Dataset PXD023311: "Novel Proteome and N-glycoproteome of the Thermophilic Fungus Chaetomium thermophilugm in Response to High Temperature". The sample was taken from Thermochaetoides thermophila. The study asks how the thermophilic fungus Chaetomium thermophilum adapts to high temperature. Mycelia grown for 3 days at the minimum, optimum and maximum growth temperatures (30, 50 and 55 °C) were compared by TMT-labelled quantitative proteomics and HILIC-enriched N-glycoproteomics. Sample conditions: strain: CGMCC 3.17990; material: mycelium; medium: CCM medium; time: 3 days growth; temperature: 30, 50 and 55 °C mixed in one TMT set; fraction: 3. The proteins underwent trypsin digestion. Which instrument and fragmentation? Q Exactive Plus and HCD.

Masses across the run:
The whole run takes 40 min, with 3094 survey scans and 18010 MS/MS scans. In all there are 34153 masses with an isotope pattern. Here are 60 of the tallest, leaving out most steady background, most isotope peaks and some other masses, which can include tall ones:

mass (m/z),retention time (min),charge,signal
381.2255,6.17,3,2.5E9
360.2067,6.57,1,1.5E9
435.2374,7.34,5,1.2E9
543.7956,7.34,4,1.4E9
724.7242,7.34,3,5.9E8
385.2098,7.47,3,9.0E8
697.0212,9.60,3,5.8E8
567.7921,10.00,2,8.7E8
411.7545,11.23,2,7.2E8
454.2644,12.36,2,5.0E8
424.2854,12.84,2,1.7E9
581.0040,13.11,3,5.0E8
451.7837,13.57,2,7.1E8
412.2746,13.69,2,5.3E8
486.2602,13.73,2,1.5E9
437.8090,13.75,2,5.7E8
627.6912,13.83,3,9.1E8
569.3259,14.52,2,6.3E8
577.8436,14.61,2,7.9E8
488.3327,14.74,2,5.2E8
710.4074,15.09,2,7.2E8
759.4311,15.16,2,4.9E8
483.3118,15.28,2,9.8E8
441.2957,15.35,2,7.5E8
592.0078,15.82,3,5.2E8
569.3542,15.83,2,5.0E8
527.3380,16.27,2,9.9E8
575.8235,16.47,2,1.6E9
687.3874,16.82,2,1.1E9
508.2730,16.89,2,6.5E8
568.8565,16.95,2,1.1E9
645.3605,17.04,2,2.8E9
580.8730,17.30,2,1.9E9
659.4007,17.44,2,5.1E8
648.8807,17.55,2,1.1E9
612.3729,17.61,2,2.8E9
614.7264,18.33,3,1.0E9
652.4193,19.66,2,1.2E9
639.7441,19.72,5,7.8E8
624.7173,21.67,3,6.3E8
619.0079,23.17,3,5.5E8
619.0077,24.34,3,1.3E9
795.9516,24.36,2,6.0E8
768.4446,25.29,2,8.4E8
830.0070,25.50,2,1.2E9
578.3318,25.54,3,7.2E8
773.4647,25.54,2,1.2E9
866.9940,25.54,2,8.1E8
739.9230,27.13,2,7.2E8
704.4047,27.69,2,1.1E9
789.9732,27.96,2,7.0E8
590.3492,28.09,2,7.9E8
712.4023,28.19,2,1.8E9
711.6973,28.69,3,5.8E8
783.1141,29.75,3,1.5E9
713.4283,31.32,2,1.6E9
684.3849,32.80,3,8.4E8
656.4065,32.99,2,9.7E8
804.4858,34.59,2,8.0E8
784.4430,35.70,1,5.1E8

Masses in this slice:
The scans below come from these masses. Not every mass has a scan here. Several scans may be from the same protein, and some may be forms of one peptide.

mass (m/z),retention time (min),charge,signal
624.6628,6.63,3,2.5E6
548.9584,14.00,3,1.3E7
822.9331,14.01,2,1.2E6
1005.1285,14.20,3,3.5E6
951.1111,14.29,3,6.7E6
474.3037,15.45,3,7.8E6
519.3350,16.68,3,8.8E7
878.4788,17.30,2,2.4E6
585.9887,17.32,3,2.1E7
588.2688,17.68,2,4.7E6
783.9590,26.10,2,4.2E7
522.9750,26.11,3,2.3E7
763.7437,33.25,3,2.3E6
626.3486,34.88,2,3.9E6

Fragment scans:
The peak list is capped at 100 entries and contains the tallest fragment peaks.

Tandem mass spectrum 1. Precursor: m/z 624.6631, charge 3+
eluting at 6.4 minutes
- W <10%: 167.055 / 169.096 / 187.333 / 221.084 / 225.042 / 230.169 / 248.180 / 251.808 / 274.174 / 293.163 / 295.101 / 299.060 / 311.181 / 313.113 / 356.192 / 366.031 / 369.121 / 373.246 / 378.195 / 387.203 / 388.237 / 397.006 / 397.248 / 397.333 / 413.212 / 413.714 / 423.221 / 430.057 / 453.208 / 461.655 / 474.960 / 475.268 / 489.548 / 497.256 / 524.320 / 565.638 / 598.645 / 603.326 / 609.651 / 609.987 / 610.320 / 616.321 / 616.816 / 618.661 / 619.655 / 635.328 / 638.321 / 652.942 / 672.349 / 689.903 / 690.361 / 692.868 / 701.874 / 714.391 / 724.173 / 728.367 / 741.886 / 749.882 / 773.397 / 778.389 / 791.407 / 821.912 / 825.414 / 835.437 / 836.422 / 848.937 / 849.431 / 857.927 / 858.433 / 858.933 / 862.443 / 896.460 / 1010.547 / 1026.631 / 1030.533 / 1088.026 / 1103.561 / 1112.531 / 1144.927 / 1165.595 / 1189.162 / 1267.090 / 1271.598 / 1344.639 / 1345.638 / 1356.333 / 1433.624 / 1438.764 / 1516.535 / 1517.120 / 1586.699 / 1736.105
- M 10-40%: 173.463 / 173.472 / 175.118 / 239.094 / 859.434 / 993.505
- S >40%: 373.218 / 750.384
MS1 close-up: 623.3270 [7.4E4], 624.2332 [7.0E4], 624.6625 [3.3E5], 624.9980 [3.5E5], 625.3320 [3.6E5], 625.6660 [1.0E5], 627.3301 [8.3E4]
Likeliest peptide: [+229.1629]-SASQSTAPAPTRDPTR
Estimated confidence: 99%
Explained peaks:
- AP internal, 169.096
- y1, 175.118
- cleaved tag, 230.169
- y3-NH3, 356.192
- y3, 373.218
- b2, 388.237
- y7-NH3++, 413.212
- y7-NH3++ isotope, 413.714
- b3, 475.268
- y9-NH3++, 497.256
- b4, 603.326
- p-H2O+++, 618.661
- y12++, 635.328
- PAPTRD internal, 638.321
- b5-H2O, 672.349
- b5, 690.361
- b12++, 692.868
- y6-NH3, 728.367
- b13++, 750.384
- b6-H2O, 773.397
- y15++, 778.389
- b6, 791.407
- y7-NH3, 825.414
- b15++, 849.431
- b7, 862.443
- y8-NH3, 896.460
- y9-NH3, 993.505
- b9, 1030.533
- y11-NH3, 1165.595

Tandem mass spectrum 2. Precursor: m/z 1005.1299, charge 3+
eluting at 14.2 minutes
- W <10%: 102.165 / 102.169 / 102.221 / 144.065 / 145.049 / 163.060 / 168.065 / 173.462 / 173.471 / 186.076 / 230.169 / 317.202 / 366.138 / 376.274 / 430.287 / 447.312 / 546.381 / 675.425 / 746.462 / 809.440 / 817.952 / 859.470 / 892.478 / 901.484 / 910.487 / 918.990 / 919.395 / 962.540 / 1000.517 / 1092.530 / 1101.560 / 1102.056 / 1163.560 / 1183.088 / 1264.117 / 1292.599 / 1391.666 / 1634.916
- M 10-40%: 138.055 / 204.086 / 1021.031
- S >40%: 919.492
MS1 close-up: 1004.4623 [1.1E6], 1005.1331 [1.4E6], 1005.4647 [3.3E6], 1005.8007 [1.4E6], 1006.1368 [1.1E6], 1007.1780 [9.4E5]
Likeliest peptide: [+229.1629]-SLN[+1378.4757]ESEAEVAK[+229.1629]
Estimated confidence: 90%
Explained peaks:
- HexNAc fragment oxonium, 138.055
- HexNAc fragment oxonium, 144.065
- HexNAc-2H2O oxonium, 168.065
- HexNAc-H2O oxonium, 186.076
- HexNAc oxonium, 204.086
- cleaved tag, 230.169
- b1, 317.202
- HexHexNAc oxonium, 366.138
- y1, 376.274
- b2, 430.287
- y2, 447.312
- y3, 546.381
- y4, 675.425
- y5, 746.462
- Y0++, 817.952
- Y1++, 919.492
- y7, 962.540
- Y2++, 1021.031
- Y3++, 1102.056
- Y4++, 1183.088
- Y5++, 1264.117

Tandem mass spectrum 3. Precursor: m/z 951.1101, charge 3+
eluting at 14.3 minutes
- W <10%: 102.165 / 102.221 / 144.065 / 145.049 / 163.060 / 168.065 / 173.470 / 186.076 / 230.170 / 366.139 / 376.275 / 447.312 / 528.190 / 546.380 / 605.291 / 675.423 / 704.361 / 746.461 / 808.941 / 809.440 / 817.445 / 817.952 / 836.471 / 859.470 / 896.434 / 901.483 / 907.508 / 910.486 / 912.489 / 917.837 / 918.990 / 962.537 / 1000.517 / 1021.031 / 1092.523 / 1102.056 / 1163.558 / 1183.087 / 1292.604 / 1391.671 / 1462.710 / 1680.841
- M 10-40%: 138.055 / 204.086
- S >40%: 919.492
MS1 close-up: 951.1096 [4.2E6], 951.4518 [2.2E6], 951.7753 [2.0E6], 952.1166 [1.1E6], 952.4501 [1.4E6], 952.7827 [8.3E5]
Likeliest peptide: [+229.1629]-SLN[+1216.4229]ESEAEVAK[+229.1629]
Estimated confidence: 90%
Explained peaks:
- HexNAc fragment oxonium, 138.055
- HexNAc fragment oxonium, 144.065
- HexNAc-2H2O oxonium, 168.065
- HexNAc-H2O oxonium, 186.076
- HexNAc oxonium, 204.086
- cleaved tag, 230.170
- HexHexNAc oxonium, 366.139
- y1, 376.275
- y2, 447.312
- Hex2HexNAc oxonium, 528.190
- y3, 546.380
- y4, 675.423
- y5, 746.461
- Y0++, 817.952
- Y1++, 919.492
- y7, 962.537
- Y2++, 1021.031
- Y3++, 1102.056
- Y4++, 1183.087

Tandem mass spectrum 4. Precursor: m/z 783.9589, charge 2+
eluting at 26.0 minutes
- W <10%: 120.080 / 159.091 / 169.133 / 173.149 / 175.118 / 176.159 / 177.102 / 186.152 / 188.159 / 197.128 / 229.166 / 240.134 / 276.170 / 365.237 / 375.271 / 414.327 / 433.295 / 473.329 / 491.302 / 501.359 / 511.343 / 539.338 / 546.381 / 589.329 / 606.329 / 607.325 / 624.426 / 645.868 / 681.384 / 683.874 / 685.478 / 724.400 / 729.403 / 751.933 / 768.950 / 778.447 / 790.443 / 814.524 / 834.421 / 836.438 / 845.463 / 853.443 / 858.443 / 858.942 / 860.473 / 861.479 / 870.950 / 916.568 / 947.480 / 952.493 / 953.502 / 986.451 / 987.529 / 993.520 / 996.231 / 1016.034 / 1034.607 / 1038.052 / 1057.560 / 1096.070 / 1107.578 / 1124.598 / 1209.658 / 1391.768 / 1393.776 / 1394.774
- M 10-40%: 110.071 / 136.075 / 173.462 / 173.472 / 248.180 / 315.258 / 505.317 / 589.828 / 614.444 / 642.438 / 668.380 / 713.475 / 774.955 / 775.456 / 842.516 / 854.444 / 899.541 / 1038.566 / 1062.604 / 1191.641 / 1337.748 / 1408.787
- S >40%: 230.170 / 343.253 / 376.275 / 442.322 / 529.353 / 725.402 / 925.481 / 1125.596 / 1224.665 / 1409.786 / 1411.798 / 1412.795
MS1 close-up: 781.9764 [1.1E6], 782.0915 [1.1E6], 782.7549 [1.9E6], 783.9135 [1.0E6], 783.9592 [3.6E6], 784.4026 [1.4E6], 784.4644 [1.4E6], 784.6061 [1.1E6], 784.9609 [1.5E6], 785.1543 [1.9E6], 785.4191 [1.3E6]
Likeliest peptide: [+229.1629]-LVSLAEGYEK[+229.1629]
Estimated confidence: 99%
Explained peaks:
- imm Y, 136.075
- cleaved tag, 230.170
- a1, 315.258
- b1, 343.253
- y1, 376.275
- a2, 414.327
- b2, 442.322
- a3, 501.359
- y2, 505.317
- b3-H2O, 511.343
- b3, 529.353
- a4, 614.444
- b4-H2O, 624.426
- b4, 642.438
- y3, 668.380
- a5, 685.478
- b5, 713.475
- y4, 725.402
- p-H2O++, 774.955
- p-H2O++ isotope, 775.456
- a6, 814.524
- y5-H2O, 836.438
- b6, 842.516
- y5, 854.444
- b7, 899.541
- y6, 925.481
- a8, 1034.607
- y7, 1038.566
- b8, 1062.604
- y8-H2O, 1107.578
- y8, 1125.596
- b9, 1191.641
- y9, 1224.665

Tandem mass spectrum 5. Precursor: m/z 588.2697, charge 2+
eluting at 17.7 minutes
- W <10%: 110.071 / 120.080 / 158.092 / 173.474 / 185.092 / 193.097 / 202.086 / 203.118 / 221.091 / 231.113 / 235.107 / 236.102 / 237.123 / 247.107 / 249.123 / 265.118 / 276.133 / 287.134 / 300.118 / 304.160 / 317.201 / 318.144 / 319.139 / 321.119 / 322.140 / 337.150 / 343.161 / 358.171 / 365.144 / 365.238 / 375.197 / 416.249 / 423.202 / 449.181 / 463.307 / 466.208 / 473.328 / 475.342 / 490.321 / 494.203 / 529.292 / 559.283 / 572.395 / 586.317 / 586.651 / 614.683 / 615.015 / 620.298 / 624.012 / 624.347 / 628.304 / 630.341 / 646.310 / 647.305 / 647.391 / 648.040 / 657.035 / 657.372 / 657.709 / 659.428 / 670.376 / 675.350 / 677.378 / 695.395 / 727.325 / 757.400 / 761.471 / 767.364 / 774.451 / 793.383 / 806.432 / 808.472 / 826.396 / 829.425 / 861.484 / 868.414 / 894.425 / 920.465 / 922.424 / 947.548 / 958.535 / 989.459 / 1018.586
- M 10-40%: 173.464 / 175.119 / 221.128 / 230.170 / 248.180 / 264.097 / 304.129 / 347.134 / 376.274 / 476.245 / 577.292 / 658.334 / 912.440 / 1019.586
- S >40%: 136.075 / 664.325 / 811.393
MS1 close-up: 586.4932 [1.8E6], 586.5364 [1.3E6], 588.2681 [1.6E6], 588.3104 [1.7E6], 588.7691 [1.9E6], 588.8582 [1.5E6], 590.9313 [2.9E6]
Likeliest peptide: unidentified

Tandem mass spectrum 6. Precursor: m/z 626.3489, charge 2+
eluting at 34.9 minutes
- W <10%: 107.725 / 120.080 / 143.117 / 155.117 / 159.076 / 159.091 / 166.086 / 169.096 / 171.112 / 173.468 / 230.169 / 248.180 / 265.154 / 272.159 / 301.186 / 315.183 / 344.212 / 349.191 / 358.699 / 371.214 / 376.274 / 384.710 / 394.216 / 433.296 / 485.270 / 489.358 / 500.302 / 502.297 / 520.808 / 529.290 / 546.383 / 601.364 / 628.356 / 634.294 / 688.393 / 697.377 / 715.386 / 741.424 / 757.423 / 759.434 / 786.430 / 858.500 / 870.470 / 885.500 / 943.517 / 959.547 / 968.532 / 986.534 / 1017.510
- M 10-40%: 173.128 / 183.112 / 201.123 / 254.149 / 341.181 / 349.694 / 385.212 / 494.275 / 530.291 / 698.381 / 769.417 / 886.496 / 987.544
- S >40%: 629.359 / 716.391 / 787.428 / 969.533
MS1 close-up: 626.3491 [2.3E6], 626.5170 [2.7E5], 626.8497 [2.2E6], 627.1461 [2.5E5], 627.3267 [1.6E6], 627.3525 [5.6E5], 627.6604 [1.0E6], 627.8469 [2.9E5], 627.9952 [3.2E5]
Likeliest peptide: [+229.1629]-GGWVSAVTVF
Estimated confidence: 99%
Explained peaks:
- imm F, 120.080
- AV-CO internal, 143.117
- SA internal, 159.076
- imm W, 159.091
- y1, 166.086
- AV internal, 171.112
- VT-CO internal, 173.128
- VT-H2O internal, 183.112
- VT internal, 201.123
- cleaved tag, 230.169
- AVT-H2O internal, 254.149
- y2, 265.154
- AVT internal, 272.159
- b2, 344.212
- a3, 502.297
- b3, 530.291
- a4, 601.364
- b4, 629.359
- a5, 688.393
- b5-H2O, 698.381
- b5, 716.391
- a6, 759.434
- b6-H2O, 769.417
- b6, 787.428
- a7, 858.500
- b7, 886.496
- a8, 959.547
- b8-H2O, 969.533
- b8, 987.544

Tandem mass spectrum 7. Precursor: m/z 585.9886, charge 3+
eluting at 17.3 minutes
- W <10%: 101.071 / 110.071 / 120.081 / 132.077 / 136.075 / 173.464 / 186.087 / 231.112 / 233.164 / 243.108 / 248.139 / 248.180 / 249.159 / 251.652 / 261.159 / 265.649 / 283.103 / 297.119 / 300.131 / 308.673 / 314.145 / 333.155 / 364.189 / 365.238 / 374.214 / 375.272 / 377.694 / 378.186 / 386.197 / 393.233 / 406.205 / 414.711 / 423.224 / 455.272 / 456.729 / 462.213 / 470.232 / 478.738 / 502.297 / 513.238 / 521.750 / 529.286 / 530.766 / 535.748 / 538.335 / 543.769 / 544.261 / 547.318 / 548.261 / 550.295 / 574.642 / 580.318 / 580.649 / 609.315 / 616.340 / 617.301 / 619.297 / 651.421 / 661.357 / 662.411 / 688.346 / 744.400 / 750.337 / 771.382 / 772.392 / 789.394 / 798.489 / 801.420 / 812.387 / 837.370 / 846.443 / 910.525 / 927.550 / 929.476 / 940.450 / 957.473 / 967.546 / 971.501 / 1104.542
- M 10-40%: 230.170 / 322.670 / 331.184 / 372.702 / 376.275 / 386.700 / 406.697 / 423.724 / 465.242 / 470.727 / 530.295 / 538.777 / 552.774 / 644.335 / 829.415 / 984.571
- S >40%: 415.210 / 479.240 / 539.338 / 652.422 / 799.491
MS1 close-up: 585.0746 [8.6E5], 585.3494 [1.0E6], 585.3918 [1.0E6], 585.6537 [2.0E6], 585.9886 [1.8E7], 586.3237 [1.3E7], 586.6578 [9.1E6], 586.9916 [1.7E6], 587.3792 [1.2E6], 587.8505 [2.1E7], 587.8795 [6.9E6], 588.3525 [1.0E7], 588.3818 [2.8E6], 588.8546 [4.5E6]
Likeliest peptide: [+229.1629]-YHNQGQFLYK[+229.1629]
Estimated confidence: 99%
Explained peaks:
- imm Q, 101.071
- imm H, 110.071
- imm F, 120.081
- imm Y, 136.075
- QG internal, 186.087
- cleaved tag, 230.170
- FL-CO internal, 233.164
- NQ internal, 243.108
- FL internal, 261.159
- b2++, 265.649
- NQG internal, 300.131
- QGQ internal, 314.145
- b3++, 322.670
- GQF internal, 333.155
- a1, 365.238
- y1, 376.275
- b4-H2O++, 377.694
- b4-NH3++, 378.186
- b4++, 386.700
- b1, 393.233
- b5-H2O++, 406.205
- b5-NH3++, 406.697
- b5++, 415.210
- b6-H2O++, 470.232
- b6-NH3++, 470.727
- b6++, 479.240
- a2, 502.297
- b2, 530.295
- y2, 539.338
- b7-H2O++, 543.769
- b7-NH3++, 544.261
- b7++, 552.774
- p-NH3+++, 580.318
- p-NH3+++ isotope, 580.649
- b8++, 609.315
- a3, 616.340
- b3, 644.335
- y3, 652.422
- a4, 744.400
- b4, 772.392
- y4, 799.491
- a5, 801.420
- b5-NH3, 812.387
- b5, 829.415
- y5-NH3, 910.525
- y5, 927.550
- a6, 929.476
- b6-NH3, 940.450
- b6, 957.473
- y6-NH3, 967.546
- y6, 984.571
- b7, 1104.542

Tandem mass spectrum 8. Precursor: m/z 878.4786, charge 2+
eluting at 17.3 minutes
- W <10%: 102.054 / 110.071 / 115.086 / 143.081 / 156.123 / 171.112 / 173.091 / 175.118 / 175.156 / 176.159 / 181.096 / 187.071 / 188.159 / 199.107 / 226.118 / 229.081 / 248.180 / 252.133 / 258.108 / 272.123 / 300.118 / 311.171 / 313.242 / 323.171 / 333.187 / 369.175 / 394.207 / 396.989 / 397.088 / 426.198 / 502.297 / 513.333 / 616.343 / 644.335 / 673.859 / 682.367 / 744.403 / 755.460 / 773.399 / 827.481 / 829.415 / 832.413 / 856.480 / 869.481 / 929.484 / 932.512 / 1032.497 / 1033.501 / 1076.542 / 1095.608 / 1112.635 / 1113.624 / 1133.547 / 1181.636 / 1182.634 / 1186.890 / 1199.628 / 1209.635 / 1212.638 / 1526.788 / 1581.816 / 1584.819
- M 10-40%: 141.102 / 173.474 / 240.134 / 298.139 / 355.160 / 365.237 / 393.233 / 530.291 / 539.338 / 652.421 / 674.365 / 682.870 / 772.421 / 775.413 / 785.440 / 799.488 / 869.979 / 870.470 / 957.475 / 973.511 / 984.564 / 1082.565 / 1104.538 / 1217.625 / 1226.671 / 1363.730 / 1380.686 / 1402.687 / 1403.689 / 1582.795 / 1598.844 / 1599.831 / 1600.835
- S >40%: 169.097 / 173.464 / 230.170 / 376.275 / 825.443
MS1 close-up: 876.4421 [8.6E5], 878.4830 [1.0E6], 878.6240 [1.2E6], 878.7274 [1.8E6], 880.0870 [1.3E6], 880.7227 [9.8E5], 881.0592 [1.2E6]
Same neutral mass as scan 7, at another charge and at about the same time. Shared peaks include that scan's b5, b6, b7, y1, y2, y3, y4 and y6.
Likeliest peptide: [+229.1629]-YHNQGQFLYK[+229.1629]
Estimated confidence: 99%
Explained peaks:
- imm H, 110.071
- cleaved tag, 230.170
- a1, 365.237
- y1, 376.275
- b1, 393.233
- a2, 502.297
- b2, 530.291
- y2, 539.338
- a3, 616.343
- b3, 644.335
- y3, 652.421
- y9-NH3++, 673.859
- y9++, 682.367
- y9++ isotope, 682.870
- y4, 799.488
- b5, 829.415
- p-H2O++, 869.481
- b6, 957.475
- y6, 984.564
- a7, 1076.542
- y7-NH3, 1095.608
- b7, 1104.538
- y7, 1112.635
- y8-NH3, 1209.635
- b8, 1217.625
- y8, 1226.671
- y9, 1363.730
- b9, 1380.686

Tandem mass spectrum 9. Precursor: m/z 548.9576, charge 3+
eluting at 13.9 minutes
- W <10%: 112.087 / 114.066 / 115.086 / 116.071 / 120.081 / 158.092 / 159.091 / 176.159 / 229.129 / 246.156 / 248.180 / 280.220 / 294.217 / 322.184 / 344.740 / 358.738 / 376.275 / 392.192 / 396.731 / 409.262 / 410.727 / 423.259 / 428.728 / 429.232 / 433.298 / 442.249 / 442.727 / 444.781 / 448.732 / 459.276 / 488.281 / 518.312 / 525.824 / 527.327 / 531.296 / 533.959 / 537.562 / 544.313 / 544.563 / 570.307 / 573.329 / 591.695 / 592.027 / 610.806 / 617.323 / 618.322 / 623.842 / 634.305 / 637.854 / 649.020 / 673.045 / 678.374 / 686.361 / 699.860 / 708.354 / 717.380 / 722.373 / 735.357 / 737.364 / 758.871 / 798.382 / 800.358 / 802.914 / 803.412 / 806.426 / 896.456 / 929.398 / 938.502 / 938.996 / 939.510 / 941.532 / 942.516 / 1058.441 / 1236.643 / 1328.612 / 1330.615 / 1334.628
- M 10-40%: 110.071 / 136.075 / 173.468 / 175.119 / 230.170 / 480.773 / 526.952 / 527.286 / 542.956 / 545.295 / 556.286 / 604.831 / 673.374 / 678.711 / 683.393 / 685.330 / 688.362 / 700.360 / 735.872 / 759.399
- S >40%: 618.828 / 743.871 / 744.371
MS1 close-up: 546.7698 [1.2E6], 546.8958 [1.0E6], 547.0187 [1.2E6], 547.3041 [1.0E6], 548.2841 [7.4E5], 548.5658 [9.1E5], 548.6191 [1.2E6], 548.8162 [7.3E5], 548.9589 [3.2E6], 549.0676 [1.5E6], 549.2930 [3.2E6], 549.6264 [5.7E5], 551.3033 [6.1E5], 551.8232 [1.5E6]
Likeliest peptide: [+229.1629]-K[+229.1629]EEDEFYAR
Estimated confidence: 99%
Explained peaks:
- imm R-NH3, 112.087
- imm F, 120.081
- imm Y, 136.075
- y1-NH3, 158.092
- y1, 175.119
- y2-NH3, 229.129
- cleaved tag, 230.170
- y2, 246.156
- b1++, 294.217
- b2++, 358.738
- y3-NH3, 392.192
- b3++, 423.259
- b4++, 480.773
- p-H2O+++, 542.956
- b5++, 545.295
- y4, 556.286
- b6++, 618.828
- y5, 685.330
- b7++, 700.360
- b8++, 735.872
- y6, 800.358
- y7, 929.398
- y8, 1058.441
- b6, 1236.643

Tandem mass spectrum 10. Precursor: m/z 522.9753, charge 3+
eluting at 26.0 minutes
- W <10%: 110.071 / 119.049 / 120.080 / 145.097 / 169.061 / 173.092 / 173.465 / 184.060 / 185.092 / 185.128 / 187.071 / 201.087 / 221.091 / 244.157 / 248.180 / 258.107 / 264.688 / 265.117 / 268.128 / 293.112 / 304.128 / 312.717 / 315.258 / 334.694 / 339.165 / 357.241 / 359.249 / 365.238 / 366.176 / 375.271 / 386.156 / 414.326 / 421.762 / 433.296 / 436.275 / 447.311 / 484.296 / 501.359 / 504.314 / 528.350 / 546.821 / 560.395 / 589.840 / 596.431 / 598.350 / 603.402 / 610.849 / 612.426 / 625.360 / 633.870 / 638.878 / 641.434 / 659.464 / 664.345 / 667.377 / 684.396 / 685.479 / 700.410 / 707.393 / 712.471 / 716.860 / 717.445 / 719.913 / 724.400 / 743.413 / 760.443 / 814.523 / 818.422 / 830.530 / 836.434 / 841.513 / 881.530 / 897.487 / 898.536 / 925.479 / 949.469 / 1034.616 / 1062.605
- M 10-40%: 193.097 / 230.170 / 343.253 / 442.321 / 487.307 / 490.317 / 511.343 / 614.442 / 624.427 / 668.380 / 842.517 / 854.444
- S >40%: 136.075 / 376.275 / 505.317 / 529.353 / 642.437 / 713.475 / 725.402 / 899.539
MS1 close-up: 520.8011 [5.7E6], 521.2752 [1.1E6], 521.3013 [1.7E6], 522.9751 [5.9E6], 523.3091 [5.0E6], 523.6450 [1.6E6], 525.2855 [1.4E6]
The same neutral mass as scan 4, at another charge and at about the same time. The peaks in common include scan 4's b7, b8, y1, y2, y3, y4, y5 and y6.
Likeliest peptide: [+229.1629]-LVSLAEGYEK[+229.1629]
Estimated confidence: 99%
Explained peaks:
- imm Y, 136.075
- EG-H2O internal, 169.061
- AE-CO internal, 173.092
- LA internal, 185.128
- EG internal, 187.071
- GY-CO internal, 193.097
- AE internal, 201.087
- GY internal, 221.091
- cleaved tag, 230.170
- y2-H2O++, 244.157
- AEG internal, 258.107
- YE-CO internal, 265.117
- YE internal, 293.112
- a1, 315.258
- y3++, 334.694
- b1, 343.253
- y1-NH3, 359.249
- y1, 376.275
- a2, 414.326
- b2, 442.321
- y2-H2O, 487.307
- a3, 501.359
- y2, 505.317
- b3-H2O, 511.343
- b3, 529.353
- a4, 614.442
- b4-H2O, 624.427
- b4, 642.437
- y3, 668.380
- a5, 685.479
- y4-H2O, 707.393
- b5, 713.475
- y4, 725.402
- a6, 814.523
- y5-H2O, 836.434
- b6, 842.517
- y5, 854.444
- b7-H2O, 881.530
- b7, 899.539
- y6, 925.479
- b8, 1062.605

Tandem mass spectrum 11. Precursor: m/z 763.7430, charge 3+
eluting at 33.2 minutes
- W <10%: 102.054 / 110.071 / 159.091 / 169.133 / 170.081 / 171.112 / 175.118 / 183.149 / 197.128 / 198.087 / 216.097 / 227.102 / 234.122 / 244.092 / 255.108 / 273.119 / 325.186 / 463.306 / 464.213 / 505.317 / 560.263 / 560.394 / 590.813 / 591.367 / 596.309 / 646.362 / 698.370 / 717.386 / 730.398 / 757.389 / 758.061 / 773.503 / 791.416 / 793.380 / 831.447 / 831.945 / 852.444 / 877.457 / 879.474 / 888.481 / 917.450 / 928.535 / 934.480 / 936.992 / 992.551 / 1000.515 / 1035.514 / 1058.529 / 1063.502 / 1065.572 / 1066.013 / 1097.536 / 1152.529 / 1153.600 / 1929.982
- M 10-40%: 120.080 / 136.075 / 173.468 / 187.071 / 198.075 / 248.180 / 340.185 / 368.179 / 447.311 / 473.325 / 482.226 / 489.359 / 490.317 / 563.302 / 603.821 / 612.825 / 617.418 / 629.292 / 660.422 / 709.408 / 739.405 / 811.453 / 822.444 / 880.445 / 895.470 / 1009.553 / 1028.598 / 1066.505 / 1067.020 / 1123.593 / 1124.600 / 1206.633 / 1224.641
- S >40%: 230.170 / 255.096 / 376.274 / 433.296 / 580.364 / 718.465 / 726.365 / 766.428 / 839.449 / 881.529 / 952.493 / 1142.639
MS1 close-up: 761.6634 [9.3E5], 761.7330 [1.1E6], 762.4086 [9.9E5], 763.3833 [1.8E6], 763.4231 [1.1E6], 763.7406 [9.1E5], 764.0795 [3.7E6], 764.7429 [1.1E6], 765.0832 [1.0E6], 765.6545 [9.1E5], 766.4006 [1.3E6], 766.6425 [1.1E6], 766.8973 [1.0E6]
Likeliest peptide: [+229.1629]-FGEYILGNTIGEGEFGK[+229.1629]
Estimated confidence: 99%
Explained peaks:
- imm E, 102.054
- imm F, 120.080
- imm Y, 136.075
- LG internal, 171.112
- GE internal, 187.071
- NT-H2O internal, 198.087
- NT internal, 216.097
- cleaved tag, 230.170
- GEG internal, 244.092
- GNT-H2O internal, 255.108
- GNT internal, 273.119
- y1, 376.274
- y2, 433.296
- b3, 563.302
- y3, 580.364
- a4, 698.370
- y4, 709.408
- b4, 726.365
- p-NH3+++, 758.061
- y5, 766.428
- a5, 811.453
- b5, 839.449
- y6-H2O, 877.457
- y6, 895.470
- y7-H2O, 934.480
- y7, 952.493
- b7, 1009.553
- y8, 1065.572
- b8, 1123.593
- b8 isotope, 1124.600
- b9-H2O, 1206.633
- b9, 1224.641

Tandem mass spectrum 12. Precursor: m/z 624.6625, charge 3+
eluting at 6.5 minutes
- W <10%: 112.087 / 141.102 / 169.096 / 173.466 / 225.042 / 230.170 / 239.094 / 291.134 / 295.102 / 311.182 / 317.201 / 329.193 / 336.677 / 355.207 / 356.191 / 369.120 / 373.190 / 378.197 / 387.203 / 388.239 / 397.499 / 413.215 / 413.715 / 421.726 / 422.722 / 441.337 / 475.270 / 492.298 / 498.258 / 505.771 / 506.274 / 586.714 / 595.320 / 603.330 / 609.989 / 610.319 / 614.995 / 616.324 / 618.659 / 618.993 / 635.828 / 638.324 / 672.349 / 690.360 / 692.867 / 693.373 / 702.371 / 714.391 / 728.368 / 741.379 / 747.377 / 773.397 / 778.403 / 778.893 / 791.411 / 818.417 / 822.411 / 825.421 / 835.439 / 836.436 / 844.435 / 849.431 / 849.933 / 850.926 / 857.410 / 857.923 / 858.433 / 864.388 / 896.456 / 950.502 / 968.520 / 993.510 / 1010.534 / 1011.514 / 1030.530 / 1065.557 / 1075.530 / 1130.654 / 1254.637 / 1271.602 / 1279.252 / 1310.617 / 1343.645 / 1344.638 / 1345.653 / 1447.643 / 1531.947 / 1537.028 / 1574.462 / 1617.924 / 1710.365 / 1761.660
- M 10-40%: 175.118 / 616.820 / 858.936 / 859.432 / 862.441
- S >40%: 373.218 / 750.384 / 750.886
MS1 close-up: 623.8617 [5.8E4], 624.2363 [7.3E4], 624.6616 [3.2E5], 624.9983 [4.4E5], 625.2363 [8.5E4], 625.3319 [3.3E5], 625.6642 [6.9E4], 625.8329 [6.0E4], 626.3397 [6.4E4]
The same precursor as scan 1 and at about the same time. Recurring here: that scan's b6, b7, b9, b12++, b13++, b15++, y1 and y3.
Likeliest peptide: [+229.1629]-SASQSTAPAPTRDPTR
Estimated confidence: 99%
Explained peaks:
- imm R-NH3, 112.087
- AP-CO internal, 141.102
- AP internal, 169.096
- y1, 175.118
- cleaved tag, 230.170
- b1, 317.201
- y3-H2O, 355.207
- y3-NH3, 356.191
- y3, 373.218
- b2, 388.239
- y7-NH3++, 413.215
- y7++, 421.726
- b3, 475.270
- y9++, 505.771
- y9++ isotope, 506.274
- b4, 603.330
- p-H2O+++, 618.659
- PAPTRD internal, 638.324
- b5-H2O, 672.349
- b5, 690.360
- b12++, 692.867
- y6-NH3, 728.368
- b13-H2O++, 741.379
- b13++, 750.384
- b13++ isotope, 750.886
- b6-H2O, 773.397
- b6, 791.411
- y7-NH3, 825.421
- b7-H2O, 844.435
- b15++, 849.431
- b15++ isotope, 849.933
- b7, 862.441
- y8-NH3, 896.456
- y9-NH3, 993.510
- y9, 1010.534
- b9, 1030.530

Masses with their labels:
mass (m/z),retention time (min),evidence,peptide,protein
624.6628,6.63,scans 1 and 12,[+229.1629]-SASQSTAPAPTRDPTR,non-specific serine/threonine protein kinase (G0SHT9)
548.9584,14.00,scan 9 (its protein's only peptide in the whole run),[+229.1629]-K[+229.1629]EEDEFYAR,non-specific serine/threonine protein kinase (G0S4Q9) (rests on one peptide)
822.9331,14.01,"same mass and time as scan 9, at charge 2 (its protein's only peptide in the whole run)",[+229.1629]-K[+229.1629]EEDEFYAR,non-specific serine/threonine protein kinase (G0S4Q9) (rests on one peptide)
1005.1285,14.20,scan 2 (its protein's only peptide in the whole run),[+229.1629]-SLN[+1378.4757]ESEAEVAK[+229.1629],Peptide hydrolase (G0RYX4) (rests on one peptide)
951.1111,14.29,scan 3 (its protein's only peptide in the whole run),[+229.1629]-SLN[+1216.4229]ESEAEVAK[+229.1629],Peptide hydrolase (G0RYX4) (rests on one peptide)
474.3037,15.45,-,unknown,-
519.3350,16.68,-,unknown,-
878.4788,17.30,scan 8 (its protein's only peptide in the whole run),[+229.1629]-YHNQGQFLYK[+229.1629],Probable dipeptidyl-aminopeptidase B (G0S3Y9) (rests on one peptide)
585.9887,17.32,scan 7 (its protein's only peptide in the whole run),[+229.1629]-YHNQGQFLYK[+229.1629],Probable dipeptidyl-aminopeptidase B (G0S3Y9) (rests on one peptide)
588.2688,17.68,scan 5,unknown,-
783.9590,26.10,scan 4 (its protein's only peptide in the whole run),[+229.1629]-LVSLAEGYEK[+229.1629],26S proteasome regulatory subunit rpn11-like protein (G0SC18) (rests on one peptide)
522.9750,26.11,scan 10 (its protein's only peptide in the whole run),[+229.1629]-LVSLAEGYEK[+229.1629],26S proteasome regulatory subunit rpn11-like protein (G0SC18) (rests on one peptide)
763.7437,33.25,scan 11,[+229.1629]-FGEYILGNTIGEGEFGK[+229.1629],non-specific serine/threonine protein kinase (G0SHT9)
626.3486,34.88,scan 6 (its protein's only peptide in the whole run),[+229.1629]-GGWVSAVTVF,Uncharacterized protein (G0SHY1) (rests on one peptide)

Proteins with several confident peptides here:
- Scans 1, 11 and 12: 2 peptides of non-specific serine/threonine protein kinase (CTHT_0073340, G0SHT9, Chaetomium thermophilum). These scans cover residues 191-207 and 585-600 of its 1063 residues.